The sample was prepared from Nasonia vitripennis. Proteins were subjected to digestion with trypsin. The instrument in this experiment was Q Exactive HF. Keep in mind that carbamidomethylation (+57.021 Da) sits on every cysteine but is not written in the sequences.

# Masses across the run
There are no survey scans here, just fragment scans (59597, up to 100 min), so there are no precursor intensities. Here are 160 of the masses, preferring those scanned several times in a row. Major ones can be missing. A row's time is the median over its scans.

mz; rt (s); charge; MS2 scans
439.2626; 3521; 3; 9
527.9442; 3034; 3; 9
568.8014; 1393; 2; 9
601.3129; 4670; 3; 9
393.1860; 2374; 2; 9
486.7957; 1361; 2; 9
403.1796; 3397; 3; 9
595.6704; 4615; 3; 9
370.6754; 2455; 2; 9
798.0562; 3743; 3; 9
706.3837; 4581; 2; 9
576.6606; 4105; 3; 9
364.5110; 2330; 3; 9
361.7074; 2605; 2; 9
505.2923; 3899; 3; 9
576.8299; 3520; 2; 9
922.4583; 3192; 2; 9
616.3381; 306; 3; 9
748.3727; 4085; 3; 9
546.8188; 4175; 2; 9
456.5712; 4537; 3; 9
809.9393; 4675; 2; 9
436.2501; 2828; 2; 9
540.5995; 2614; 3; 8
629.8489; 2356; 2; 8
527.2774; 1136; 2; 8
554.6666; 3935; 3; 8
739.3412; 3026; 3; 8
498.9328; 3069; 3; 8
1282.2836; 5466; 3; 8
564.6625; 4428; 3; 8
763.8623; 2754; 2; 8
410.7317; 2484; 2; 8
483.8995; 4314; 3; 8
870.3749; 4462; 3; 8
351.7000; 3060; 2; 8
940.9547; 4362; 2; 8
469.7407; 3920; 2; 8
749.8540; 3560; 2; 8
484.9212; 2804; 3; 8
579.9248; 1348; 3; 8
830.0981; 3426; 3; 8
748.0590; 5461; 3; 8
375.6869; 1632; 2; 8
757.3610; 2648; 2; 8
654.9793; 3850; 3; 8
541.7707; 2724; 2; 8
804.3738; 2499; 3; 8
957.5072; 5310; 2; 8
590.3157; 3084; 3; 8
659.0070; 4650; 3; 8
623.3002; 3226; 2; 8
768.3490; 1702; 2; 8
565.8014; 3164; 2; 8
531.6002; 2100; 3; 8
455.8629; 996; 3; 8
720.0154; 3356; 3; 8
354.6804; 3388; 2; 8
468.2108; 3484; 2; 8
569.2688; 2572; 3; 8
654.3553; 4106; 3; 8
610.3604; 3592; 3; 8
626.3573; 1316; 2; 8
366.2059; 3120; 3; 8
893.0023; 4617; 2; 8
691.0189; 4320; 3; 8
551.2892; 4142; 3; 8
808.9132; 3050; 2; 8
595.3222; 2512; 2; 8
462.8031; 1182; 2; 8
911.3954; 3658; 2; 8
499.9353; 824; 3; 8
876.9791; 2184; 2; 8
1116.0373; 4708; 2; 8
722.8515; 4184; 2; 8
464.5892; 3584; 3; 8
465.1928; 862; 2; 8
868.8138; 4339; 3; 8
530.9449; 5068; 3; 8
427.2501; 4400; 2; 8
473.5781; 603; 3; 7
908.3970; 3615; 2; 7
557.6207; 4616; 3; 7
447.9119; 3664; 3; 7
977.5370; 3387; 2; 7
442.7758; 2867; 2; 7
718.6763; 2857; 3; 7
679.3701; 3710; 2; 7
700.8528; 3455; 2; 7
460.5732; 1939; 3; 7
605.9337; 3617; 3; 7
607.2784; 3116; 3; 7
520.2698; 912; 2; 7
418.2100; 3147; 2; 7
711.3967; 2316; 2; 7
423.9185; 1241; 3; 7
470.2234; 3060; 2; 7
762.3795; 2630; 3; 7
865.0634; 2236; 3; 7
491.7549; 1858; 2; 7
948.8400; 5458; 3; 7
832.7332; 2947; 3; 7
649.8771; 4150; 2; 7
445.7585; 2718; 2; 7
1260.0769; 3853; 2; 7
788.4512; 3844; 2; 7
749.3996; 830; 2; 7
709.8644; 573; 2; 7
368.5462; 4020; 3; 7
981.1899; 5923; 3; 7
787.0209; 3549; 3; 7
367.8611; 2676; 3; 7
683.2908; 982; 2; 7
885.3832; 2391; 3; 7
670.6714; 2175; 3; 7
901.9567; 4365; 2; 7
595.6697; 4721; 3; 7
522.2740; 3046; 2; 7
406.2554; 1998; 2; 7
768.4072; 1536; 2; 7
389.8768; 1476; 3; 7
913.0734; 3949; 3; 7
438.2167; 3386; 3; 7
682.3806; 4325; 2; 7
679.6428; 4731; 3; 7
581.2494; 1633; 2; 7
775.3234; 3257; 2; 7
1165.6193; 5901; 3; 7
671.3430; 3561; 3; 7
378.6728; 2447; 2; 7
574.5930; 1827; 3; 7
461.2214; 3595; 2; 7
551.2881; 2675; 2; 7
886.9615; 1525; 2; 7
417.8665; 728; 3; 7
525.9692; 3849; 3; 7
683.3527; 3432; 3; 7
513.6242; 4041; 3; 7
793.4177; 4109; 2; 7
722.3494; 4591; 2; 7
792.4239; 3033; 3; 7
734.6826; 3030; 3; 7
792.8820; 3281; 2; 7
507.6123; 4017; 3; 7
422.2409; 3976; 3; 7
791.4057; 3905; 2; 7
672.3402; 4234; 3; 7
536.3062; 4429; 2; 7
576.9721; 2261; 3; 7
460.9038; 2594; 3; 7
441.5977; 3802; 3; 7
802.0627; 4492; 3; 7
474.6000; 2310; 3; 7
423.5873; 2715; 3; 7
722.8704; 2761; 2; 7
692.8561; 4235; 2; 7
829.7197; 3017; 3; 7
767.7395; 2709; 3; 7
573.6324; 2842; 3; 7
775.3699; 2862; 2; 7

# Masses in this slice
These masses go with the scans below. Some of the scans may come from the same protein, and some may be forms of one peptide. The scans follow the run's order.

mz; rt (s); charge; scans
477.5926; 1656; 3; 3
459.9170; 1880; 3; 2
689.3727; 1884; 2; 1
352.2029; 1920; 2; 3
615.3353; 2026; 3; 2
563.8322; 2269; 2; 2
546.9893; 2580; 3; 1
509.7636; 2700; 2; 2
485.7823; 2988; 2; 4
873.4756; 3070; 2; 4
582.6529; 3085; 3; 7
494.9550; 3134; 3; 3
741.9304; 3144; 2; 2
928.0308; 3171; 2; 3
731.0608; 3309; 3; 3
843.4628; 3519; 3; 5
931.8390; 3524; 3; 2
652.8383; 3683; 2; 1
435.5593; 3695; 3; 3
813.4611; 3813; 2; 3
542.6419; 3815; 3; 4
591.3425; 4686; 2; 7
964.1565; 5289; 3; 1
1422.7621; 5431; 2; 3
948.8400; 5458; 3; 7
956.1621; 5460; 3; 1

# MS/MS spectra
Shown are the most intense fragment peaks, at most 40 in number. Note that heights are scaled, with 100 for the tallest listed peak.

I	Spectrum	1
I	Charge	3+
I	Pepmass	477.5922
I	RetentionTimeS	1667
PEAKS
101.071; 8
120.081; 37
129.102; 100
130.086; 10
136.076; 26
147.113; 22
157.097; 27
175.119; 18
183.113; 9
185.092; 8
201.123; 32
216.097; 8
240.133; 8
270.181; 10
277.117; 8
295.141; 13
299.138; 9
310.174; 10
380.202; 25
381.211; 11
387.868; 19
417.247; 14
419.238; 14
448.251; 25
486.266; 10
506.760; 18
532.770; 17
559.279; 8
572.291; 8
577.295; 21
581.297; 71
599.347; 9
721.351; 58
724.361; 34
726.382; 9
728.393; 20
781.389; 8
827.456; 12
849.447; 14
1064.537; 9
Candidate: GVIPSQKPQDAYK
Conf.: 99%
Protein: Apolipophorins (100120378, A0A7M7G5E8)
Fragment ions: 101.071 Q immonium | 129.102 a_2 | 130.086 y_1-NH3 | 136.076 Y immonium | 147.113 y_1 | 157.097 b_2 | 185.092 int PS | 216.097 int SQ | 270.181 b_3 | 310.174 y_2 | 381.211 y_3 | 387.868 y_10³⁺ | 532.770 y_9²⁺ | 572.291 y_10-H2O²⁺ | 581.297 y_10²⁺ | 721.351 y_6 | 849.447 y_7 | 1064.537 y_9

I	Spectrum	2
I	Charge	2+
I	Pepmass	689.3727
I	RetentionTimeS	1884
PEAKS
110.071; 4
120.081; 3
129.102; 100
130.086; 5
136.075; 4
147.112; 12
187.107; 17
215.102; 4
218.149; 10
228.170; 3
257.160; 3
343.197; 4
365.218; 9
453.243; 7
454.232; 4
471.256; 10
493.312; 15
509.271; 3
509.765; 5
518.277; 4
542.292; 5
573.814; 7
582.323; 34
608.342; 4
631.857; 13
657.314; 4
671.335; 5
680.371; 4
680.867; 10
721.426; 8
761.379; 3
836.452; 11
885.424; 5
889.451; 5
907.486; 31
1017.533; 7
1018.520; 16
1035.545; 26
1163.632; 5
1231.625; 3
Candidate: DVKQADLDKFAK
Conf.: 99%
Protein: Apolipophorins (100120378, A0A7M7G5E8)
Fragment ions: 120.081 F immonium | 129.102 y_1-H2O | 130.086 y_1-NH3 | 147.112 y_1 | 187.107 a_2 | 215.102 b_2 | 218.149 y_2 | 228.170 int VK | 257.160 int KQ | 343.197 b_3 | 365.218 y_3 | 453.243 b_4-H2O | 454.232 b_4-NH3 | 471.256 b_4 | 493.312 y_4 | 509.271 y_9-H2O²⁺ | 509.765 y_9-NH3²⁺ | 518.277 y_9²⁺ | 542.292 b_5 | 573.814 y_10-NH3²⁺ | 582.323 y_10²⁺ | 608.342 y_5 | 631.857 y_11²⁺ | 657.314 b_6 | 680.371 precursor-H2O²⁺ | 721.426 y_6 | 836.452 y_7 | 885.424 b_8 | 907.486 y_8 | 1017.533 y_9-H2O | 1018.520 y_9-NH3 | 1035.545 y_9 | 1163.632 y_10 | 1231.625 b_11

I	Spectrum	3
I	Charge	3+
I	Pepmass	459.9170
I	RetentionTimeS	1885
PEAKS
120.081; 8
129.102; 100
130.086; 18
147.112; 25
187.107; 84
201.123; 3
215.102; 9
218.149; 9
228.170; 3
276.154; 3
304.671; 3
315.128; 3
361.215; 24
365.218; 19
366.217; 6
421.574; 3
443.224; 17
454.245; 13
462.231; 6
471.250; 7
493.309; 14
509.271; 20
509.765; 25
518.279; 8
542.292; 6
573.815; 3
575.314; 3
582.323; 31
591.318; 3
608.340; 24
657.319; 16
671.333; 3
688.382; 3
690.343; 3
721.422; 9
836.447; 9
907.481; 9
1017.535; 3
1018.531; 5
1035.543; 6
Same neutral mass as scan 2, in a different charge state and at about the same time. Recurring here: scan 2's y_4, y_5, y_6, y_7, y_8, y_9, y_9²⁺ and y_10²⁺.
Candidate: DVKQADLDKFAK
Conf.: 99%
Protein: Apolipophorins (100120378, A0A7M7G5E8)
Fragment ions: 120.081 F immonium | 129.102 y_1-H2O | 130.086 y_1-NH3 | 147.112 y_1 | 187.107 a_2 | 201.123 y_2-NH3 | 215.102 b_2 | 218.149 y_2 | 228.170 int VK | 304.671 y_5²⁺ | 315.128 int QAD | 361.215 y_6²⁺ | 365.218 y_3 | 421.574 y_11³⁺ | 443.224 b_8²⁺ | 454.245 y_8²⁺ | 462.231 int DKFA | 471.250 b_4 | 493.309 y_4 | 509.271 y_9-H2O²⁺ | 509.765 y_9-NH3²⁺ | 518.279 y_9²⁺ | 542.292 b_5 | 573.815 y_10-NH3²⁺ | 582.323 y_10²⁺ | 591.318 y_5-NH3 | 608.340 y_5 | 657.319 b_6 | 721.422 y_6 | 836.447 y_7 | 907.481 y_8 | 1017.535 y_9-H2O | 1035.543 y_9

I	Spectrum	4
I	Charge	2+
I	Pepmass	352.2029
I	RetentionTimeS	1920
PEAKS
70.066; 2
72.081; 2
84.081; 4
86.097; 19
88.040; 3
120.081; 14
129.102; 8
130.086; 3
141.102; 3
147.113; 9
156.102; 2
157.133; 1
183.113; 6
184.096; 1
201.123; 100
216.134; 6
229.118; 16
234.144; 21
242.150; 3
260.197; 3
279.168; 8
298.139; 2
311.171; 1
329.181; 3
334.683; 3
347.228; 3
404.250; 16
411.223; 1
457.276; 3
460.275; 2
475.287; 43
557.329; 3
Candidate: DLAGLSK
Conf.: 90%
Could also be: DIAGISK (5%)
These differ only by I and L, which have the same mass.
Protein: Apolipophorins (100120378, A0A7M7G5E8)
Fragment ions (first sequence): 84.081 K-NH3 immonium | 86.097 L/I immonium | 88.040 a_1 | 129.102 y_1-H2O | 130.086 y_1-NH3 | 147.113 y_1 | 201.123 a_2 | 216.134 y_2-H2O | 229.118 b_2 | 234.144 y_2 | 242.150 int LAG | 329.181 int AGLS | 347.228 y_3 | 404.250 y_4 | 457.276 y_5-H2O | 475.287 y_5

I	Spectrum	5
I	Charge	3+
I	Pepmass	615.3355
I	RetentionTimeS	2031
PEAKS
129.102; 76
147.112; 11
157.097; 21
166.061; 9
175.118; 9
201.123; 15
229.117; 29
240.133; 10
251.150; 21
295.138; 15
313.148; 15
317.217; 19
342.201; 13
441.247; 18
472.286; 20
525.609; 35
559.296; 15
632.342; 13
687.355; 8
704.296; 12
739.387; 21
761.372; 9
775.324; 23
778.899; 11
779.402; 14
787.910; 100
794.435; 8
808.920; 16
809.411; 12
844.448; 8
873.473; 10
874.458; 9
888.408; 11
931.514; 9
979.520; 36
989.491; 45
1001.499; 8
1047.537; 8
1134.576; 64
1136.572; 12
Relative to scan 1, the neutral mass is about 413.23 Da heavier. Recurring here: that scan's b_2 and y_1. Shifted by that mass, divided by the ion's charge: that scan's y_3 to 794.435 (y_7 here), y_6 to 1134.576 (y_10 here), y_9²⁺ to 739.387 (y_13²⁺ here), y_10²⁺ to 787.910 (y_14²⁺ here), y_10³⁺ to 525.609 (y_14³⁺ here).
Candidate: GVIPSQKPQDAYKDGLK
Conf.: 90%
Protein: Apolipophorins (100120378, A0A7M7G5E8)
Fragment ions: 129.102 a_2 | 147.112 y_1 | 157.097 b_2 | 295.138 int PSQ-H2O | 313.148 int PSQ | 317.217 y_3 | 441.247 int PSQK | 525.609 y_14³⁺ | 687.355 y_12-NH3²⁺ | 739.387 y_13²⁺ | 778.899 y_14-H2O²⁺ | 779.402 y_14-NH3²⁺ | 787.910 y_14²⁺ | 794.435 y_7 | 844.448 y_15²⁺ | 1134.576 y_10

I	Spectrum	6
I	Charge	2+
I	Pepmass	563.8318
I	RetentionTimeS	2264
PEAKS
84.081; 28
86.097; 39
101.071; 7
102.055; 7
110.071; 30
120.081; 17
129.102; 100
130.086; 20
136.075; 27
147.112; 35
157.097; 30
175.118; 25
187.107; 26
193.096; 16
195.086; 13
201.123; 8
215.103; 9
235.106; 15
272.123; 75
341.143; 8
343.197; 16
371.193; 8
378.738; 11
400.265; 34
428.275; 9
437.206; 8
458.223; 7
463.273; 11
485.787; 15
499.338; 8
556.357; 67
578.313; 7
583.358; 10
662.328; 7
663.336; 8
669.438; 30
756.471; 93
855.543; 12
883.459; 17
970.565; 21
Candidate: GVDVSLGVPKR
Conf.: 99%
Protein: Apolipophorins (100120378, A0A7M7G5E8)
Fragment ions: 84.081 K-NH3 immonium | 86.097 L/I immonium | 129.102 a_2 | 157.097 b_2 | 175.118 y_1 | 187.107 int VS | 201.123 int SL | 215.103 int VD | 272.123 b_3 | 343.197 a_4 | 371.193 b_4 | 378.738 y_7²⁺ | 400.265 y_3 | 428.275 y_8²⁺ | 458.223 b_5 | 485.787 y_9²⁺ | 499.338 y_4 | 556.357 y_5 | 669.438 y_6 | 756.471 y_7 | 855.543 y_8 | 970.565 y_9

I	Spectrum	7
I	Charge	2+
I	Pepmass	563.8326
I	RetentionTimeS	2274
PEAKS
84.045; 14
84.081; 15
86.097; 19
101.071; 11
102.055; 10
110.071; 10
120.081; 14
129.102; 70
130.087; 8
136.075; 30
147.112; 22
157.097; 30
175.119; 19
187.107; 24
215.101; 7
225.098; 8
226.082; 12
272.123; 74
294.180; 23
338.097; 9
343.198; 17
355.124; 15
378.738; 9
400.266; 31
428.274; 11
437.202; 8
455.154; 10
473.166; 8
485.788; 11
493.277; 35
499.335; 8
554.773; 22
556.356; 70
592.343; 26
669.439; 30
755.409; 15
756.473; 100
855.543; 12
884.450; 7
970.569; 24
The same precursor as scan 6 and at about the same time. Shared peaks include that scan's y_5, y_6, y_7, y_7²⁺, y_8, y_8²⁺, y_9 and y_9²⁺.
Candidate: GVDVSLGVPKR
Conf.: 99%
Protein: Apolipophorins (100120378, A0A7M7G5E8)
Fragment ions: 84.081 K-NH3 immonium | 86.097 L/I immonium | 129.102 a_2 | 157.097 b_2 | 175.119 y_1 | 187.107 int VS | 215.101 int VD | 272.123 b_3 | 378.738 y_7²⁺ | 400.266 y_3 | 428.274 y_8²⁺ | 485.788 y_9²⁺ | 499.335 y_4 | 556.356 y_5 | 669.439 y_6 | 756.473 y_7 | 855.543 y_8 | 970.569 y_9
Probably mixed in: QNEYVAQFK [z=2] - 147.112 y_1 | 294.180 y_2 | 493.277 y_4 | 592.343 y_5 | 755.409 y_6 | 884.450 y_7

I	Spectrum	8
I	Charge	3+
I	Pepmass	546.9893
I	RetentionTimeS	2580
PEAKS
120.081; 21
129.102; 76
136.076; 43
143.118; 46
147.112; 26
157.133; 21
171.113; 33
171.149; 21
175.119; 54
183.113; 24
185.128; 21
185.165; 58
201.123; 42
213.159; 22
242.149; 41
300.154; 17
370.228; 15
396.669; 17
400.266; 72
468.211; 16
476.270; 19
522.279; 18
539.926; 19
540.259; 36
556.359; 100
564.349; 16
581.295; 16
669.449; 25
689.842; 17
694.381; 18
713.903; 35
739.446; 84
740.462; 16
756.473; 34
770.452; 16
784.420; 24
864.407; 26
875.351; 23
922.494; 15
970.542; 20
Against scan 7, this peptide measures about 512.30 Da heavier. Recurring here: that scan's y_1, y_3, y_5, y_6 and y_7. Shifted by that mass: scan 7's b_3 to 784.420 (b_8 here).
Candidate: VLDGKGVDVSLGVPKR
Conf.: 99%
Protein: Apolipophorins (100120378, A0A7M7G5E8)
Fragment ions: 143.118 int LG-CO | 171.113 int LG | 175.119 y_1 | 183.113 int SL-H2O | 185.165 a_2 | 201.123 int SL | 213.159 b_2 | 370.228 y_7-NH3²⁺ | 400.266 y_3 | 476.270 y_14³⁺ | 556.359 y_5 | 669.449 y_6 | 713.903 y_14²⁺ | 739.446 y_7-NH3 | 756.473 y_7 | 770.452 y_15²⁺ | 784.420 b_8

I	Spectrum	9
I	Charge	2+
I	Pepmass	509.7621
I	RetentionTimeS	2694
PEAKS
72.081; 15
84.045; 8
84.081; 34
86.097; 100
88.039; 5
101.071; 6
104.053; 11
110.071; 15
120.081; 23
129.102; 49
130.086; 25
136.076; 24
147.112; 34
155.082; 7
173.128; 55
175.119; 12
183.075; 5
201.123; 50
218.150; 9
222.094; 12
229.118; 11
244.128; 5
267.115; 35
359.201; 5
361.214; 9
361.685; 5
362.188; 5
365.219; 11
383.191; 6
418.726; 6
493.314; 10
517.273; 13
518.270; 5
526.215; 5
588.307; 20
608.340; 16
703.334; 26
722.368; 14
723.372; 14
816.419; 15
Relative to scan 3, this peptide measures about 359.22 Da lighter. The peaks in common include scan 3's y_1, y_2, y_3, y_4, y_5 and y_6²⁺. Shifted by that mass: that scan's b_5 to 183.075 (b_2 here).
Candidate: (pyro)-QADLDKFAK
Conf.: 99%
Protein: Apolipophorins (100120378, A0A7M7G5E8)
Fragment ions: 84.045 a_1 | 84.081 K-NH3 immonium | 86.097 L/I immonium | 88.039 D immonium | 101.071 Q immonium | 120.081 F immonium | 129.102 y_1-H2O | 130.086 y_1-NH3 | 147.112 y_1 | 155.082 a_2 | 183.075 b_2 | 201.123 y_2-NH3 | 218.150 y_2 | 229.118 int DL | 244.128 int DK | 361.214 y_6²⁺ | 365.219 y_3 | 418.726 y_7²⁺ | 493.314 y_4 | 526.215 b_5 | 608.340 y_5

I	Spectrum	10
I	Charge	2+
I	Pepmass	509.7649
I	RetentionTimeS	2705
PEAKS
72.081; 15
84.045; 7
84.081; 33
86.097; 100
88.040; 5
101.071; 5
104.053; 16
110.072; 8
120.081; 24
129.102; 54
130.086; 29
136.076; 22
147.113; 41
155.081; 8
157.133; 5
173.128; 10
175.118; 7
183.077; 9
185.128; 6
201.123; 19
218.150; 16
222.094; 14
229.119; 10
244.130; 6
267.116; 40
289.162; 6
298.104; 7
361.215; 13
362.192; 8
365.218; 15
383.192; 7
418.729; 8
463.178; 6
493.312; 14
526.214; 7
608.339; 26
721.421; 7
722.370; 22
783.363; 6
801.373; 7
Same precursor as scan 9 and at about the same time. Shared peaks include scan 9's b_5, y_1, y_2, y_3, y_4, y_5, y_6²⁺ and y_7²⁺.
Candidate: (pyro)-QADLDKFAK
Conf.: 99%
Protein: Apolipophorins (100120378, A0A7M7G5E8)
Fragment ions: 84.045 a_1 | 84.081 K-NH3 immonium | 86.097 L/I immonium | 88.040 D immonium | 101.071 Q immonium | 120.081 F immonium | 129.102 y_1-H2O | 130.086 y_1-NH3 | 147.113 y_1 | 155.081 a_2 | 183.077 b_2 | 201.123 y_2-NH3 | 218.150 y_2 | 229.119 int DL | 244.130 int DK | 298.104 b_3 | 361.215 y_6²⁺ | 365.218 y_3 | 418.729 y_7²⁺ | 493.312 y_4 | 526.214 b_5 | 608.339 y_5 | 721.421 y_6 | 783.363 b_7-H2O | 801.373 b_7

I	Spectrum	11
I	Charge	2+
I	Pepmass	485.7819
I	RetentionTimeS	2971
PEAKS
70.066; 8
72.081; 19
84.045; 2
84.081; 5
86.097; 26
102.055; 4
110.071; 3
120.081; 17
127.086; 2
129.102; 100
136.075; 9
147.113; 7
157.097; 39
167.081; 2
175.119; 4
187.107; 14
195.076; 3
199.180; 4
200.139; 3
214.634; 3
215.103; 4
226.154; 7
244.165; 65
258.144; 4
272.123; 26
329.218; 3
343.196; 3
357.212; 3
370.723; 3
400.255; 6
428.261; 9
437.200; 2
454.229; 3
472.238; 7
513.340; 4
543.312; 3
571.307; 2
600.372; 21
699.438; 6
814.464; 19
Relative to scan 6, the neutral mass is about 156.10 Da lighter. Recurring here: scan 6's b_2 and b_3. Shifted by that mass: that scan's y_3 to 244.165 (y_2 here), y_5 to 400.255 (y_4 here), y_6 to 513.340 (y_5 here), y_7 to 600.372 (y_6 here), y_8 to 699.438 (y_7 here).
Candidate: GVDVSLGVPK
Conf.: 99%
Protein: Apolipophorins (100120378, A0A7M7G5E8)
Fragment ions: 70.066 P immonium | 72.081 V immonium | 84.081 K-NH3 immonium | 86.097 L/I immonium | 129.102 a_2 | 147.113 y_1 | 157.097 b_2 | 187.107 int VS | 215.103 int VD | 226.154 y_2-H2O | 244.165 y_2 | 258.144 int SLG | 272.123 b_3 | 357.212 int VSLG | 400.255 y_4 | 513.340 y_5 | 543.312 a_6 | 571.307 b_6 | 600.372 y_6 | 699.438 y_7 | 814.464 y_8

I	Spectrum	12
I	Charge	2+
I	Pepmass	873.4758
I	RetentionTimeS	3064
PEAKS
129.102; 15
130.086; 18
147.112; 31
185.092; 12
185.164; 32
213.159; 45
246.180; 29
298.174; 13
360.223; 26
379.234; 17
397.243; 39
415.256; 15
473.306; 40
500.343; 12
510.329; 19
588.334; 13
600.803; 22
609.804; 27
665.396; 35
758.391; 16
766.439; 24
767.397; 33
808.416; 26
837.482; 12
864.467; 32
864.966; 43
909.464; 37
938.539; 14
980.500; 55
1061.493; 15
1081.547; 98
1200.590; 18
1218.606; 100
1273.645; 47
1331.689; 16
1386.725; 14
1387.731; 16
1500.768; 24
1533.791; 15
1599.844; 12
Candidate: LVTTLHTATGYDLNVK
Conf.: 99%
Protein: Apolipophorins (100120378, A0A7M7G5E8)
Fragment ions: 129.102 y_1-H2O | 130.086 y_1-NH3 | 147.112 y_1 | 185.164 a_2 | 213.159 b_2 | 246.180 y_2 | 360.223 y_3 | 397.243 b_4-H2O | 415.256 b_4 | 473.306 y_4 | 510.329 b_5-H2O | 588.334 y_5 | 600.803 y_11-H2O²⁺ | 609.804 y_11²⁺ | 665.396 b_6 | 758.391 y_14-H2O²⁺ | 766.439 b_7 | 767.397 y_14²⁺ | 808.416 y_7 | 837.482 b_8 | 864.467 precursor-H2O²⁺ | 864.966 precursor-NH3²⁺ | 909.464 y_8 | 980.500 y_9 | 1081.547 y_10 | 1200.590 y_11-H2O | 1218.606 y_11 | 1273.645 b_12 | 1331.689 y_12 | 1386.725 b_13 | 1387.731 b_13 13C | 1500.768 b_14 | 1533.791 y_14 | 1599.844 b_15

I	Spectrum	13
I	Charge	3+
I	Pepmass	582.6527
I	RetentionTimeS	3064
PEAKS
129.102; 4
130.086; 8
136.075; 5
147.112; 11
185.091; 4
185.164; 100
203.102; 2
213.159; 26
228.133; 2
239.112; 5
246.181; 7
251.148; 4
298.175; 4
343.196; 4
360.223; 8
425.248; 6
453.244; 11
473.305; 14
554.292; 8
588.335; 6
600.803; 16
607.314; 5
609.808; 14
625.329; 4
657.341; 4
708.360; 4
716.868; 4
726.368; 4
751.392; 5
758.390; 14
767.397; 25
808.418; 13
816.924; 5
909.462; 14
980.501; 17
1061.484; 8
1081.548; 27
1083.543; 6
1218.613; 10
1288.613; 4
Same neutral mass as scan 12, at another charge and at about the same time. The peaks in common include that scan's y_5, y_7, y_8, y_9, y_10, y_11, y_11²⁺ and y_14²⁺.
Candidate: LVTTLHTATGYDLNVK
Conf.: 99%
Protein: Apolipophorins (100120378, A0A7M7G5E8)
Fragment ions: 129.102 y_1-H2O | 130.086 y_1-NH3 | 136.075 Y immonium | 147.112 y_1 | 185.091 int TT-H2O | 185.164 a_2 | 203.102 int TT | 213.159 b_2 | 228.133 int LN | 239.112 int HT | 246.181 y_2 | 251.148 int LH | 343.196 y_3-NH3 | 360.223 y_3 | 453.244 int TTLH | 473.305 y_4 | 588.335 y_5 | 600.803 y_11-H2O²⁺ | 609.808 y_11²⁺ | 657.341 y_12-H2O²⁺ | 708.360 y_13-NH3²⁺ | 716.868 y_13²⁺ | 751.392 y_6 | 758.390 y_14-H2O²⁺ | 767.397 y_14²⁺ | 808.418 y_7 | 816.924 y_15²⁺ | 909.462 y_8 | 980.501 y_9 | 1081.548 y_10 | 1218.613 y_11

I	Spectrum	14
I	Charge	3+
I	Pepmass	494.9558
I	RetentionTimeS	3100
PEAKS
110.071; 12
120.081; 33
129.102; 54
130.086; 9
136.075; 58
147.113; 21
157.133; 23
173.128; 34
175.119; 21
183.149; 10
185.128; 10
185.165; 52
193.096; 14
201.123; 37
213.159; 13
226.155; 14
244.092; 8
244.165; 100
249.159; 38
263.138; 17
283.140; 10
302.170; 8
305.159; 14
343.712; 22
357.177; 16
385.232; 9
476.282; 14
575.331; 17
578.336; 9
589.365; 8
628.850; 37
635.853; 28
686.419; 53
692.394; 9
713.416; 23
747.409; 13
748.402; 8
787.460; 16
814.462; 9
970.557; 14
Compared with scan 8, the neutral mass is about 156.10 Da lighter. The peaks in common include that scan's b_2. Moved by the same mass, divided by the ion's charge: scan 8's y_3 to 244.165 (y_2 here), y_14²⁺ to 635.853 (y_13²⁺ here), y_15²⁺ to 692.394 (y_14²⁺ here).
Candidate: VLDGKGVDVSLGVPK
Conf.: 99%
Protein: Apolipophorins (100120378, A0A7M7G5E8)
Fragment ions: 129.102 y_1-H2O | 130.086 y_1-NH3 | 147.113 y_1 | 185.165 a_2 | 213.159 b_2 | 226.155 y_2-H2O | 244.165 y_2 | 578.336 y_12²⁺ | 635.853 y_13²⁺ | 692.394 y_14²⁺ | 814.462 y_8 | 970.557 y_10

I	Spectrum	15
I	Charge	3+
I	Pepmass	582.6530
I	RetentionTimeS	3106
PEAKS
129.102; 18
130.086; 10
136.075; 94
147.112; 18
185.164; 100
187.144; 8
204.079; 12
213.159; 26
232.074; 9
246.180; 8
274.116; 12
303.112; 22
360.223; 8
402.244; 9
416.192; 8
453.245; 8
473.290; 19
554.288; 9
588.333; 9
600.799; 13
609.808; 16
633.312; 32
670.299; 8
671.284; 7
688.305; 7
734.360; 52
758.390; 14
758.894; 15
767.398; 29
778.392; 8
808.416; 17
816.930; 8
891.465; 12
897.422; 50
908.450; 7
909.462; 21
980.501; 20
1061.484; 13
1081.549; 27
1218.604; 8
The same neutral mass as scan 12, at another charge. Shared peaks include that scan's y_5, y_7, y_8, y_9, y_10, y_11, y_11²⁺ and y_14²⁺.
Candidate: LVTTLHTATGYDLNVK
Conf.: 99%
Protein: Apolipophorins (100120378, A0A7M7G5E8)
Fragment ions: 129.102 y_1-H2O | 130.086 y_1-NH3 | 136.075 Y immonium | 147.112 y_1 | 185.164 a_2 | 213.159 b_2 | 246.180 y_2 | 360.223 y_3 | 453.245 int TTLH | 588.333 y_5 | 600.799 y_11-H2O²⁺ | 609.808 y_11²⁺ | 758.390 y_14-H2O²⁺ | 758.894 y_14-H2O²⁺ 13C | 767.398 y_14²⁺ | 808.416 y_7 | 816.930 y_15²⁺ | 909.462 y_8 | 980.501 y_9 | 1081.549 y_10 | 1218.604 y_11
Probably mixed in: CAAIANSYYTCAINR [z=3] - 232.074 b_2 | 303.112 b_3 | 402.244 y_3 | 416.192 b_4 | 633.312 y_5 | 688.305 b_7 | 734.360 y_6 | 897.422 y_7

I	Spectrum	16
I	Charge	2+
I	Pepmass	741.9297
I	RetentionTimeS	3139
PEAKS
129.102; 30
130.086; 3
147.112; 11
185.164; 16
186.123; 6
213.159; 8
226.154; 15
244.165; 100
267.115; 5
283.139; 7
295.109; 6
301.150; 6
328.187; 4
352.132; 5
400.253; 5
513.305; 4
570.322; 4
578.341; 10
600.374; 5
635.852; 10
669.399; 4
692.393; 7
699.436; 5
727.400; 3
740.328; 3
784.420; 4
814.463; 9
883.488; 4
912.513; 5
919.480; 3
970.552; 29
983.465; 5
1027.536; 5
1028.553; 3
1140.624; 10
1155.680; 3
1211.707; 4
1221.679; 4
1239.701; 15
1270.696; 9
Same neutral mass as scan 14, in a different charge state. Shared peaks include that scan's b_2, y_1, y_2, y_8, y_10, y_12²⁺, y_13²⁺ and y_14²⁺.
Candidate: VLDGKGVDVSLGVPK
Conf.: 99%
Protein: Apolipophorins (100120378, A0A7M7G5E8)
Fragment ions: 129.102 y_1-H2O | 130.086 y_1-NH3 | 147.112 y_1 | 185.164 a_2 | 186.123 int GK | 213.159 b_2 | 226.154 y_2-H2O | 244.165 y_2 | 301.150 int DGK | 328.187 b_3 | 400.253 y_4 | 513.305 b_5 | 570.322 b_6 | 578.341 y_12²⁺ | 600.374 y_6 | 635.852 y_13²⁺ | 669.399 b_7 | 692.393 y_14²⁺ | 699.436 y_7 | 784.420 b_8 | 814.463 y_8 | 883.488 b_9 | 970.552 y_10 | 1140.624 b_12 | 1155.680 y_12 | 1221.679 b_13-H2O | 1239.701 b_13 | 1270.696 y_13

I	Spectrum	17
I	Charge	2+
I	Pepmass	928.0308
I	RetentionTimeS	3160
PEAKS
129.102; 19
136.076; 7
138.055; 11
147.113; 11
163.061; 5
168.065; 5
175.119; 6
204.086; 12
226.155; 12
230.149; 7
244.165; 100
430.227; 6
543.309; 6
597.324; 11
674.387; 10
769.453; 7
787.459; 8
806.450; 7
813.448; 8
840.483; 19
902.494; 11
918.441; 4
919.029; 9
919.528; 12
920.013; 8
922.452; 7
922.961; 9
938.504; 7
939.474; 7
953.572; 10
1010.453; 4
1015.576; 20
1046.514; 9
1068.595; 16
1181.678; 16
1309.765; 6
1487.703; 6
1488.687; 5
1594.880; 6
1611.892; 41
Candidate: TKTNTKIDIPSILADPK
Conf.: 99%
Protein: Apolipophorins (100120378, A0A7M7G5E8)
Fragment ions: 129.102 y_1-H2O | 147.113 y_1 | 226.155 y_2-H2O | 230.149 b_2 | 244.165 y_2 | 430.227 y_4 | 543.309 y_5 | 597.324 int PSILAD | 674.387 b_6 | 769.453 b_7-H2O | 787.459 b_7 | 806.450 b_15²⁺ | 813.448 y_15²⁺ | 840.483 y_8 | 902.494 b_8 | 919.029 precursor-H2O²⁺ | 919.528 precursor-NH3²⁺ | 953.572 y_9 | 1015.576 b_9 | 1068.595 y_10 | 1181.678 y_11 | 1309.765 y_12 | 1594.880 b_15-NH3 | 1611.892 b_15

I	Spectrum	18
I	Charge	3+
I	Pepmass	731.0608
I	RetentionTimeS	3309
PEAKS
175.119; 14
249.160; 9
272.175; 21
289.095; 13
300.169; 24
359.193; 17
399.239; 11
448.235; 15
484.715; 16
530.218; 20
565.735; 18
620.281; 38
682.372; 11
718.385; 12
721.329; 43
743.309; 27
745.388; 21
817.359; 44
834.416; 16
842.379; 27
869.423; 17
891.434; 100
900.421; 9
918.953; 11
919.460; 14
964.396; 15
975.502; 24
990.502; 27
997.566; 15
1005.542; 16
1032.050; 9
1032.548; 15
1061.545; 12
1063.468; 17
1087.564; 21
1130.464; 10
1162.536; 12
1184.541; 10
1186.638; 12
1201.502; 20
Candidate: KQEIISVSSDVLFSNGKPDK
Conf.: 90%
Protein: Apolipophorins (100120378, A0A7M7G5E8)
Fragment ions: 359.193 y_3 | 682.372 b_6-NH3 | 745.388 y_7 | 1005.542 y_9 | 1032.050 y_19²⁺ | 1032.548 y_19²⁺ 13C | 1087.564 b_10 | 1186.638 b_11
Probably mixed in: NHAEYQVCGAAVGLTGDICR [z=3] - 175.119 y_1 | 448.235 y_3 | 620.281 y_5 | 721.329 y_6 | 834.416 y_7 | 842.379 b_7 | 891.434 y_8 | 1061.545 y_10

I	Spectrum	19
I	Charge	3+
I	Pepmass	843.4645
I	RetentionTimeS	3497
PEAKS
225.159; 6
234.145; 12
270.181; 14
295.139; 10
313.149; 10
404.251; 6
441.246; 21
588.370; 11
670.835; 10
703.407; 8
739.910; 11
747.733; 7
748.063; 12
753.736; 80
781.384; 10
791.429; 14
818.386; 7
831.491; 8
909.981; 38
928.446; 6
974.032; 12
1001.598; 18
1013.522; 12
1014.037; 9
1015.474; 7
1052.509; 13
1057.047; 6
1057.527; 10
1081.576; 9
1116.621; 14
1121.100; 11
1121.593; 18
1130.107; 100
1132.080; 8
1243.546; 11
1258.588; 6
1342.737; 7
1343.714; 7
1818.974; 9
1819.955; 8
Against scan 5, the neutral mass is about 684.39 Da heavier. Moved by the same mass, divided by the ion's charge: scan 5's y_1 to 831.491 (y_8 here), y_3 to 1001.598 (y_10 here), y_10 to 1818.974 (y_17 here), y_13²⁺ to 1081.576 (y_20²⁺ here), y_14²⁺ to 1130.107 (y_21²⁺ here).
Candidate: GVIPSQKPQDAYKDGLKDLAGLSK
Conf.: 99%
Protein: Apolipophorins (100120378, A0A7M7G5E8)
Fragment ions: 234.145 y_2 | 270.181 b_3 | 295.139 int PSQ-H2O | 313.149 int PSQ | 404.251 y_4 | 441.246 int PSQK | 588.370 y_6 | 703.407 y_7 | 739.910 y_14²⁺ | 753.736 y_21³⁺ | 791.429 y_22³⁺ | 831.491 y_8 | 909.981 y_17²⁺ | 974.032 y_18²⁺ | 1001.598 y_10 | 1081.576 y_20²⁺ | 1116.621 y_11 | 1121.100 y_21-H2O²⁺ | 1121.593 b_11 | 1130.107 y_21²⁺ | 1818.974 y_17

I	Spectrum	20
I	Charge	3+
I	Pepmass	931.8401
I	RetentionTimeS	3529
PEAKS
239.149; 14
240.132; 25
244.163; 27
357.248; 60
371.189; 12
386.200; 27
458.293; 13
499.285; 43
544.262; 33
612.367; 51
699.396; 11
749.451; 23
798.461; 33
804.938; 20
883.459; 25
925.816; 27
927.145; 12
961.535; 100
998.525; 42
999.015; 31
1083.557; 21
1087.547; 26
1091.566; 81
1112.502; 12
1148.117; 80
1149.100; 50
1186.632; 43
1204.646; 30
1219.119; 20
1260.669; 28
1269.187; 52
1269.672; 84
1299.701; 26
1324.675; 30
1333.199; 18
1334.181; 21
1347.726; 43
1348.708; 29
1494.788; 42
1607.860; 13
Relative to scan 18, the neutral mass is about 602.34 Da heavier. The peaks in common include scan 18's b_10 and b_11. Moved by the same mass, divided by the ion's charge: that scan's y_3 to 961.535 (y_8 here), y_7 to 1347.726 (y_12 here), y_9 to 1607.860 (y_14 here), y_19²⁺ to 1333.199 (y_24²⁺ here).
Candidate: KQEIISVSSDVLFSNGKPDKYTPIK
Conf.: 99%
Protein: Apolipophorins (100120378, A0A7M7G5E8)
Fragment ions: 239.149 b_2-H2O | 240.132 b_2-NH3 | 357.248 y_3 | 371.189 int QEI | 386.200 b_3 | 458.293 y_4 | 499.285 b_4 | 612.367 b_5 | 699.396 b_6 | 749.451 y_6 | 798.461 b_7 | 925.816 precursor-H2O³⁺ | 961.535 y_8 | 998.525 y_18²⁺ | 1087.547 b_10 | 1091.566 y_20²⁺ | 1148.117 y_21²⁺ | 1186.632 b_11 | 1204.646 y_22²⁺ | 1219.119 b_22²⁺ | 1260.669 y_23-NH3²⁺ | 1269.187 y_23²⁺ | 1299.701 b_12 | 1324.675 y_24-NH3²⁺ | 1333.199 y_24²⁺ | 1347.726 y_12 | 1494.788 y_13 | 1607.860 y_14

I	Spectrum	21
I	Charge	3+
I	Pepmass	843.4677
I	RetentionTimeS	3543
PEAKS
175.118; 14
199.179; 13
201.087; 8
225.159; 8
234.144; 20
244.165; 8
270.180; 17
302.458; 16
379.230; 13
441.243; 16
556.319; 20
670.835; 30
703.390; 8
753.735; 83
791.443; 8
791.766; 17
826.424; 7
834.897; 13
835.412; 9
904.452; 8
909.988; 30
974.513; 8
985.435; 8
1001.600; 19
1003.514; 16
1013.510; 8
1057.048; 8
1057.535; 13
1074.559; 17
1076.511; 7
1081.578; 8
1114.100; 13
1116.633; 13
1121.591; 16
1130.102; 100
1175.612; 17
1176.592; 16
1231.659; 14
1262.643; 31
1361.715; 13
The same precursor as scan 19. Shared peaks include scan 19's b_11, y_2, y_10, y_11, y_17²⁺, y_20²⁺, y_21²⁺ and y_21³⁺.
Candidate: GVIPSQKPQDAYKDGLKDLAGLSK
Conf.: 90%
Protein: Apolipophorins (100120378, A0A7M7G5E8)
Fragment ions: 234.144 y_2 | 270.180 b_3 | 441.243 int PSQK | 703.390 y_7 | 753.735 y_21³⁺ | 909.988 y_17²⁺ | 1001.600 y_10 | 1081.578 y_20²⁺ | 1116.633 y_11 | 1121.591 b_11 | 1130.102 y_21²⁺

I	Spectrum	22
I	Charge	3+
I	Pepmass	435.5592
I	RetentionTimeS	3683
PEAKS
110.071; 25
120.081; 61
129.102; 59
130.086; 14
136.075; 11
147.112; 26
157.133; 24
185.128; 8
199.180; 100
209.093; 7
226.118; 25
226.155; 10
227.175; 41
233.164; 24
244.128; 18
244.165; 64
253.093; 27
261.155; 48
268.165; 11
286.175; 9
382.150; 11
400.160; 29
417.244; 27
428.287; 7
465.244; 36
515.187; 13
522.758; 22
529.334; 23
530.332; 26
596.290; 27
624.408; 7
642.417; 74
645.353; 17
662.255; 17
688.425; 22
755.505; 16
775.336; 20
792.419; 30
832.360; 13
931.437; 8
Candidate: LFDHFDIGVNK
Conf.: 99%
Protein: Apolipophorins (100120378, A0A7M7G5E8)
Fragment ions: 110.071 H immonium | 120.081 F immonium | 129.102 y_1-H2O | 130.086 y_1-NH3 | 147.112 y_1 | 233.164 a_2 | 244.128 y_2-NH3 | 261.155 b_2 | 400.160 int FDH | 417.244 y_4 | 465.244 y_8²⁺ | 515.187 int DHFD | 522.758 b_9²⁺ | 530.332 y_5 | 596.290 y_10²⁺ | 645.353 y_6 | 775.336 b_6 | 792.419 y_7

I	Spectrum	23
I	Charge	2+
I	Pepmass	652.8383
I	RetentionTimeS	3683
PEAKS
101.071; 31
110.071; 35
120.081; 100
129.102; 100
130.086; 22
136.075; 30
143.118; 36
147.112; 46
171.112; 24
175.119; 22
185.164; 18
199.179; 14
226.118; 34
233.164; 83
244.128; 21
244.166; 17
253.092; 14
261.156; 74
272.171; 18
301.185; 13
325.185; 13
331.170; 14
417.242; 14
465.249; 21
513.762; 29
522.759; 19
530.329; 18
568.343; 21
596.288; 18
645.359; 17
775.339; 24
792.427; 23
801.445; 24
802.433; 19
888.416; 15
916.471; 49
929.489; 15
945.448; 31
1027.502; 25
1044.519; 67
Same neutral mass as scan 22, in a different charge state and at about the same time. The peaks in common include scan 22's b_9²⁺, y_1, y_4, y_5, y_6, y_7, y_8²⁺ and y_10²⁺.
Candidate: LFDHFDIGVNK
Conf.: 99%
Protein: Apolipophorins (100120378, A0A7M7G5E8)
Fragment ions: 110.071 H immonium | 120.081 F immonium | 129.102 y_1-H2O | 130.086 y_1-NH3 | 143.118 int IG-CO | 147.112 y_1 | 171.112 int IG | 233.164 a_2 | 244.128 y_2-NH3 | 253.092 int DH | 261.156 b_2 | 417.242 y_4 | 465.249 y_8²⁺ | 513.762 b_9-H2O²⁺ | 522.759 b_9²⁺ | 530.329 y_5 | 596.288 y_10²⁺ | 645.359 y_6 | 775.339 b_6 | 792.427 y_7 | 888.416 b_7 | 929.489 y_8 | 945.448 b_8 | 1027.502 y_9-NH3 | 1044.519 b_9

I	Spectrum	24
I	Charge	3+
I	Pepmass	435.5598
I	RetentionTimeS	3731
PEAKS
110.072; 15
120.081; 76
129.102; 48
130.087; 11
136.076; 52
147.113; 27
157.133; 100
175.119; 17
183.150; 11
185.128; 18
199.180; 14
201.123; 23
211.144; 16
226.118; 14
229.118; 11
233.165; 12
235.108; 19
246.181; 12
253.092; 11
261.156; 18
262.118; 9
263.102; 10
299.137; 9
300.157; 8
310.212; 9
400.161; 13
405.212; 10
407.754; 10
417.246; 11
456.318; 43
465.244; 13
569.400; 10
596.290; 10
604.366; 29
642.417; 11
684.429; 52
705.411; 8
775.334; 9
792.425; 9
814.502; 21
The same precursor as scan 22. Recurring here: scan 22's b_2, b_6, y_1, y_4, y_7, y_8²⁺ and y_10²⁺.
Candidate: LFDHFDIGVNK
Conf.: 99%
Protein: Apolipophorins (100120378, A0A7M7G5E8)
Fragment ions: 110.072 H immonium | 120.081 F immonium | 129.102 y_1-H2O | 130.087 y_1-NH3 | 147.113 y_1 | 233.165 a_2 | 261.156 b_2 | 400.161 int FDH | 417.246 y_4 | 465.244 y_8²⁺ | 596.290 y_10²⁺ | 775.334 b_6 | 792.425 y_7

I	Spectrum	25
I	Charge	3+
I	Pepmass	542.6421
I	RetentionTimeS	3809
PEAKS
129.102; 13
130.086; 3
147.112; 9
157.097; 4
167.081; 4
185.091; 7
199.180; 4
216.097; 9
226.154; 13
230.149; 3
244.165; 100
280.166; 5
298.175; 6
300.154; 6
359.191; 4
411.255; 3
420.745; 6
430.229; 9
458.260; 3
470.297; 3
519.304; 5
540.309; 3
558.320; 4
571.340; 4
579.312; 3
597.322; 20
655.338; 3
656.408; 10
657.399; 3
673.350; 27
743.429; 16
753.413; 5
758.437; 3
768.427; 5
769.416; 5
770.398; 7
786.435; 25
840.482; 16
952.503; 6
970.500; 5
Relative to scan 17, this peptide measures about 229.14 Da lighter. The peaks in common include that scan's y_1, y_2, y_4 and y_8. Shifted by that mass: scan 17's b_7 to 558.320 (b_5 here), b_8 to 673.350 (b_6 here), b_9 to 786.435 (b_7 here).
Candidate: TNTKIDIPSILADPK
Conf.: 99%
Protein: Apolipophorins (100120378, A0A7M7G5E8)
Fragment ions: 129.102 y_1-H2O | 130.086 y_1-NH3 | 147.112 y_1 | 157.097 int PS-CO | 167.081 int PS-H2O | 185.091 int PS | 216.097 b_2 | 226.154 y_2-H2O | 230.149 int TK | 244.165 y_2 | 280.166 int IPS-H2O | 298.175 int IPS | 300.154 int LAD | 359.191 y_3 | 420.745 y_8²⁺ | 430.229 y_4 | 458.260 int TKID | 470.297 int KIDI | 540.309 b_5-H2O | 558.320 b_5 | 597.322 int PSILAD | 655.338 b_6-H2O | 673.350 b_6 | 743.429 y_7 | 758.437 a_7 | 768.427 b_7-H2O | 786.435 b_7 | 840.482 y_8 | 952.503 b_9-H2O

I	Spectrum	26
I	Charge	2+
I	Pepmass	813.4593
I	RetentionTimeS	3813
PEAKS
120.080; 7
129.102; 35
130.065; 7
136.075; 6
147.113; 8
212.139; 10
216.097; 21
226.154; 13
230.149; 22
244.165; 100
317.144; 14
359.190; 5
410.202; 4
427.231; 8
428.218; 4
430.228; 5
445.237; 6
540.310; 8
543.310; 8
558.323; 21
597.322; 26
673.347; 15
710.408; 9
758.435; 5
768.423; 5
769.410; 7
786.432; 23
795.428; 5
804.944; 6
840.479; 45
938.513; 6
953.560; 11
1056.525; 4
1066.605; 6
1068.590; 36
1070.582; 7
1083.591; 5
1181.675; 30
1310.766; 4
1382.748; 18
The same neutral mass as scan 25, in a different charge state and at about the same time. Recurring here: that scan's b_5, b_6, b_7, y_1, y_2, y_3, y_4 and y_8.
Candidate: TNTKIDIPSILADPK
Conf.: 99%
Protein: Apolipophorins (100120378, A0A7M7G5E8)
Fragment ions: 129.102 y_1-H2O | 147.113 y_1 | 212.139 int TK-H2O | 216.097 b_2 | 226.154 y_2-H2O | 230.149 int TK | 244.165 y_2 | 317.144 b_3 | 359.190 y_3 | 427.231 b_4-H2O | 430.228 y_4 | 445.237 b_4 | 540.310 b_5-H2O | 543.310 y_5 | 558.323 b_5 | 597.322 int PSILAD | 673.347 b_6 | 758.435 a_7 | 768.423 b_7-H2O | 769.410 b_7-NH3 | 786.432 b_7 | 804.944 precursor-NH3²⁺ | 840.479 y_8 | 953.560 y_9 | 1068.590 y_10 | 1083.591 b_10 | 1181.675 y_11 | 1382.748 b_13

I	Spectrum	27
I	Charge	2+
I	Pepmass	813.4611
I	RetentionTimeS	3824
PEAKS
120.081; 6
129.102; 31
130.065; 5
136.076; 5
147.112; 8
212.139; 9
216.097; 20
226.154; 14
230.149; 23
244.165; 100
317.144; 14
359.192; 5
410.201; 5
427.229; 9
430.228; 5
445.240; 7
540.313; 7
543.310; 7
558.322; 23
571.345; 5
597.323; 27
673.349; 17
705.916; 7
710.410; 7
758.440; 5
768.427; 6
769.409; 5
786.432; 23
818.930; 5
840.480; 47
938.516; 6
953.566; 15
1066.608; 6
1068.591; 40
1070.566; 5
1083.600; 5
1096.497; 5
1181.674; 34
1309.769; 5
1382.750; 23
The same neutral mass as scan 25, in a different charge state and at about the same time. Recurring here: that scan's b_5, b_6, b_7, y_1, y_2, y_3, y_4 and y_8.
Candidate: TNTKIDIPSILADPK
Conf.: 99%
Protein: Apolipophorins (100120378, A0A7M7G5E8)
Fragment ions: 129.102 y_1-H2O | 147.112 y_1 | 212.139 int TK-H2O | 216.097 b_2 | 226.154 y_2-H2O | 230.149 int TK | 244.165 y_2 | 317.144 b_3 | 359.192 y_3 | 427.229 b_4-H2O | 430.228 y_4 | 445.240 b_4 | 540.313 b_5-H2O | 543.310 y_5 | 558.322 b_5 | 597.323 int PSILAD | 673.349 b_6 | 705.916 y_13²⁺ | 758.440 a_7 | 768.427 b_7-H2O | 769.409 b_7-NH3 | 786.432 b_7 | 840.480 y_8 | 953.566 y_9 | 1068.591 y_10 | 1083.600 b_10 | 1181.674 y_11 | 1309.769 y_12 | 1382.750 b_13

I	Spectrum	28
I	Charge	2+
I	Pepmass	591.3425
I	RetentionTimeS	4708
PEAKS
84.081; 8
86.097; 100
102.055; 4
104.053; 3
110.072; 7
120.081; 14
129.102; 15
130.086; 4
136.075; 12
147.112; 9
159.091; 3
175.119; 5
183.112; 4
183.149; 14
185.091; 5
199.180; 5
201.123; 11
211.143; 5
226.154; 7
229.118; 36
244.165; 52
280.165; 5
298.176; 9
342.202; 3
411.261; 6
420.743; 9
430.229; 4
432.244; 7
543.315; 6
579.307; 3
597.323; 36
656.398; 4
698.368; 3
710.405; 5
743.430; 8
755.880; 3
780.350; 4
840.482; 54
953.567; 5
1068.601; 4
Relative to scan 26, this peptide measures about 444.23 Da lighter. Shared peaks include that scan's y_1, y_2, y_4, y_5, y_8, y_9 and y_10. Moved by the same mass: scan 26's b_6 to 229.118 (b_2 here), b_7 to 342.202 (b_3 here).
Candidate: IDIPSILADPK
Conf.: 99%
Protein: Apolipophorins (100120378, A0A7M7G5E8)
Fragment ions: 84.081 K-NH3 immonium | 86.097 L/I immonium | 129.102 y_1-H2O | 130.086 y_1-NH3 | 147.112 y_1 | 183.149 int IP-CO | 185.091 int PS | 201.123 a_2 | 211.143 int IP | 226.154 y_2-H2O | 229.118 b_2 | 244.165 y_2 | 280.165 int IPS-H2O | 298.176 int IPS | 342.202 b_3 | 411.261 int IPSI | 420.743 y_8²⁺ | 430.229 y_4 | 543.315 y_5 | 597.323 int PSILAD | 656.398 y_6 | 743.430 y_7 | 840.482 y_8 | 953.567 y_9 | 1068.601 y_10

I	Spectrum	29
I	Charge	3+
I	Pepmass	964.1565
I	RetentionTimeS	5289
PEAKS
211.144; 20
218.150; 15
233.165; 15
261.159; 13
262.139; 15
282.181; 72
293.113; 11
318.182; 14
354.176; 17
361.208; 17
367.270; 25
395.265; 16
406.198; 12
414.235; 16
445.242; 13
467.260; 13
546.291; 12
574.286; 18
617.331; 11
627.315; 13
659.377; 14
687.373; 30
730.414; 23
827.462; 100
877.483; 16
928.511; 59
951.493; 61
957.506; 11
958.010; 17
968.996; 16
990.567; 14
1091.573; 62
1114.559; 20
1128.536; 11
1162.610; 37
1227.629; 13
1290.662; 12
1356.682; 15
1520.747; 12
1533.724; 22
Candidate: LFGVELAFLSYEGSSQAYTPQQIVDK
Conf.: 99%
Protein: Apolipophorins (100120378, A0A7M7G5E8)
Fragment ions: 233.165 a_2 | 261.159 b_2 | 262.139 y_2 | 293.113 int YE | 318.182 b_3 | 354.176 int PQQ | 361.208 y_3 | 414.235 y_7²⁺ | 467.260 int PQQI | 546.291 b_5 | 659.377 b_6 | 730.414 b_7 | 827.462 y_7 | 877.483 b_8 | 928.511 y_8 | 990.567 b_9 | 1091.573 y_9 | 1162.610 y_10 | 1290.662 y_11

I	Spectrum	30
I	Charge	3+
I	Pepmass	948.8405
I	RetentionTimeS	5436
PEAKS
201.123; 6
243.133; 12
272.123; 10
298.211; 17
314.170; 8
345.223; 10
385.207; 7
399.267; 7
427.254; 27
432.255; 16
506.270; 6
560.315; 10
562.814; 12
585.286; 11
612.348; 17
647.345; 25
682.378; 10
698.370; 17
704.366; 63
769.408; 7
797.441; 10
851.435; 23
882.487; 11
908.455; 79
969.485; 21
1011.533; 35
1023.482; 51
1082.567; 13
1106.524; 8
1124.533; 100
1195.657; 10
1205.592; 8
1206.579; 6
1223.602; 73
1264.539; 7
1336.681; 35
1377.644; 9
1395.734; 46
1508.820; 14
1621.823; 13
Candidate: IALEPSASIEIVGDIIVTDGFGSQSGIR
Conf.: 99%
Protein: Apolipophorins (100120378, A0A7M7G5E8)
Fragment ions: 201.123 int SI | 243.133 int LE | 272.123 int VGD | 298.211 b_3 | 314.170 int ALE | 345.223 y_3 | 385.207 int IVGD | 427.254 b_4 | 432.255 y_4 | 560.315 y_5 | 585.286 int PSASIE | 647.345 y_6 | 682.378 b_7 | 704.366 y_7 | 769.408 b_8 | 851.435 y_8 | 882.487 b_9 | 908.455 y_9 | 1011.533 b_10 | 1023.482 y_10 | 1106.524 y_11-H2O | 1124.533 y_11 | 1205.592 y_12-H2O | 1206.579 y_12-NH3 | 1223.602 y_12 | 1336.681 y_13 | 1395.734 b_14 | 1508.820 b_15 | 1621.823 y_16

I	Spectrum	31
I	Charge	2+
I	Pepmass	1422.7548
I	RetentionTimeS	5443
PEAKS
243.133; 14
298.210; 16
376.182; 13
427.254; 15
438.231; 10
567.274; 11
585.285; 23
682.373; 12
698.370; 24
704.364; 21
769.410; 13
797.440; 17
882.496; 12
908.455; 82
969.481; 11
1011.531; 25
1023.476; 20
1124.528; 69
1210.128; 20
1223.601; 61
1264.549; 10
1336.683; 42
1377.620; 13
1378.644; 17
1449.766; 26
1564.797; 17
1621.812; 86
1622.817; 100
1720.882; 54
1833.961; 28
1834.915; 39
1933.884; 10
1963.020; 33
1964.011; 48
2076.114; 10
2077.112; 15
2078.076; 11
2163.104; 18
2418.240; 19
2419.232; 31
The same neutral mass as scan 30, at another charge and at about the same time. The peaks in common include scan 30's b_10, y_7, y_9, y_10, y_11, y_12, y_13 and y_16.
Candidate: IALEPSASIEIVGDIIVTDGFGSQSGIR
Conf.: 99%
Protein: Apolipophorins (100120378, A0A7M7G5E8)
Fragment ions: 243.133 int LE | 298.210 b_3 | 427.254 b_4 | 585.285 int PSASIE | 682.373 b_7 | 704.364 y_7 | 769.410 b_8 | 882.496 b_9 | 908.455 y_9 | 1011.531 b_10 | 1023.476 y_10 | 1124.528 y_11 | 1223.601 y_12 | 1336.683 y_13 | 1449.766 y_14 | 1564.797 y_15 | 1621.812 y_16 | 1622.817 y_16 13C | 1720.882 y_17 | 1833.961 y_18 | 1963.020 y_19 | 1964.011 y_19 13C | 2163.104 y_21 | 2418.240 y_24 | 2419.232 y_24 13C

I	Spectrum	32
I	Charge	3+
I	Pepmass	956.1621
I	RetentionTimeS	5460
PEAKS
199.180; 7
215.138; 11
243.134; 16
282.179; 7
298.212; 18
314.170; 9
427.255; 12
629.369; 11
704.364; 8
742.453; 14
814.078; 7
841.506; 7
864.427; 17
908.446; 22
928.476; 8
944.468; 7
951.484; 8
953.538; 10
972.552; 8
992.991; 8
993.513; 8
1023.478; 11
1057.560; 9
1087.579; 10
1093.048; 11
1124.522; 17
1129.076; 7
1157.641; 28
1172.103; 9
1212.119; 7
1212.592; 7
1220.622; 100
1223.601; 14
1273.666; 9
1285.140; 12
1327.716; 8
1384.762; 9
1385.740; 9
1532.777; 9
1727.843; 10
Candidate: IALEPSASIEIVGDIIVTDGFGSQSGIR plus a sodium ion in place of a proton (+21.982 Da), site not determined
Conf.: 40%
Protein: Apolipophorins (100120378, A0A7M7G5E8), if the peptide is right
Fragment ions: 215.138 int LE-CO | 243.134 int LE | 298.212 b_3 | 314.170 int ALE | 427.255 b_4 | 704.364 y_7 | 908.446 y_9 | 928.476 y_18²⁺ | 992.991 y_19²⁺ | 993.513 b_10-H2O | 1023.478 y_10 | 1093.048 y_21²⁺ | 1124.522 y_11 | 1172.103 y_23²⁺ | 1212.119 y_24-NH3²⁺ | 1220.622 y_24²⁺ | 1223.601 y_12 | 1285.140 y_25²⁺

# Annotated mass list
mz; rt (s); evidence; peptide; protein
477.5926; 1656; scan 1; GVIPSQKPQDAYK; Apolipophorins (A0A7M7G5E8)
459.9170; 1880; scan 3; DVKQADLDKFAK; Apolipophorins (A0A7M7G5E8)
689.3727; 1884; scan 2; DVKQADLDKFAK; Apolipophorins (A0A7M7G5E8)
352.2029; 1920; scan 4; DLAGLSK; Apolipophorins (A0A7M7G5E8)
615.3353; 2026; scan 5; GVIPSQKPQDAYKDGLK; Apolipophorins (A0A7M7G5E8)
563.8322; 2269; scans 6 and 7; GVDVSLGVPKR; Apolipophorins (A0A7M7G5E8)
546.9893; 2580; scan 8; VLDGKGVDVSLGVPKR; Apolipophorins (A0A7M7G5E8)
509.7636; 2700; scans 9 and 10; (pyro)-QADLDKFAK; Apolipophorins (A0A7M7G5E8)
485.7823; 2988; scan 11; GVDVSLGVPK; Apolipophorins (A0A7M7G5E8)
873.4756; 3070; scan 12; LVTTLHTATGYDLNVK; Apolipophorins (A0A7M7G5E8)
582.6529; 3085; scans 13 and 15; LVTTLHTATGYDLNVK; Apolipophorins (A0A7M7G5E8)
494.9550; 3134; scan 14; VLDGKGVDVSLGVPK; Apolipophorins (A0A7M7G5E8)
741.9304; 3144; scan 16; VLDGKGVDVSLGVPK; Apolipophorins (A0A7M7G5E8)
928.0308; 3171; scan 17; TKTNTKIDIPSILADPK; Apolipophorins (A0A7M7G5E8)
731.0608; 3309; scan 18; KQEIISVSSDVLFSNGKPDK; Apolipophorins (A0A7M7G5E8)
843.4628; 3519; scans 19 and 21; GVIPSQKPQDAYKDGLKDLAGLSK; Apolipophorins (A0A7M7G5E8)
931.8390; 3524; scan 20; KQEIISVSSDVLFSNGKPDKYTPIK; Apolipophorins (A0A7M7G5E8)
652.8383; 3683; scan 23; LFDHFDIGVNK; Apolipophorins (A0A7M7G5E8)
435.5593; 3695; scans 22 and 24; LFDHFDIGVNK; Apolipophorins (A0A7M7G5E8)
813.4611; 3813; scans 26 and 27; TNTKIDIPSILADPK; Apolipophorins (A0A7M7G5E8)
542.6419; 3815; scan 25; TNTKIDIPSILADPK; Apolipophorins (A0A7M7G5E8)
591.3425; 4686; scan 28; IDIPSILADPK; Apolipophorins (A0A7M7G5E8)
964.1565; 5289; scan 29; LFGVELAFLSYEGSSQAYTPQQIVDK; Apolipophorins (A0A7M7G5E8)
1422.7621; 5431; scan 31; IALEPSASIEIVGDIIVTDGFGSQSGIR; Apolipophorins (A0A7M7G5E8)
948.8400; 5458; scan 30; IALEPSASIEIVGDIIVTDGFGSQSGIR; Apolipophorins (A0A7M7G5E8)
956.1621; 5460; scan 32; IALEPSASIEIVGDIIVTDGFGSQSGIR + a sodium ion in place of a proton (+21.982 Da) (site open) (only a guess); Apolipophorins (A0A7M7G5E8), if the peptide is right

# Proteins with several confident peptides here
- Scans 1, 2, 3, 4, 5, 6, 7, 8, 9, 10, 11, 12, 13, 14, 15, 16, 17, 18, 19, 20, 21, 22, 23, 24, 25, 26, 27, 28, 29, 30 and 31: 19 peptides of Apolipophorins (100120378, A0A7M7G5E8). These scans cover residues 681-704, 719-730, 751-787, 828-844 and 850-934 of its 3385 residues. Scan 32 may belong here too.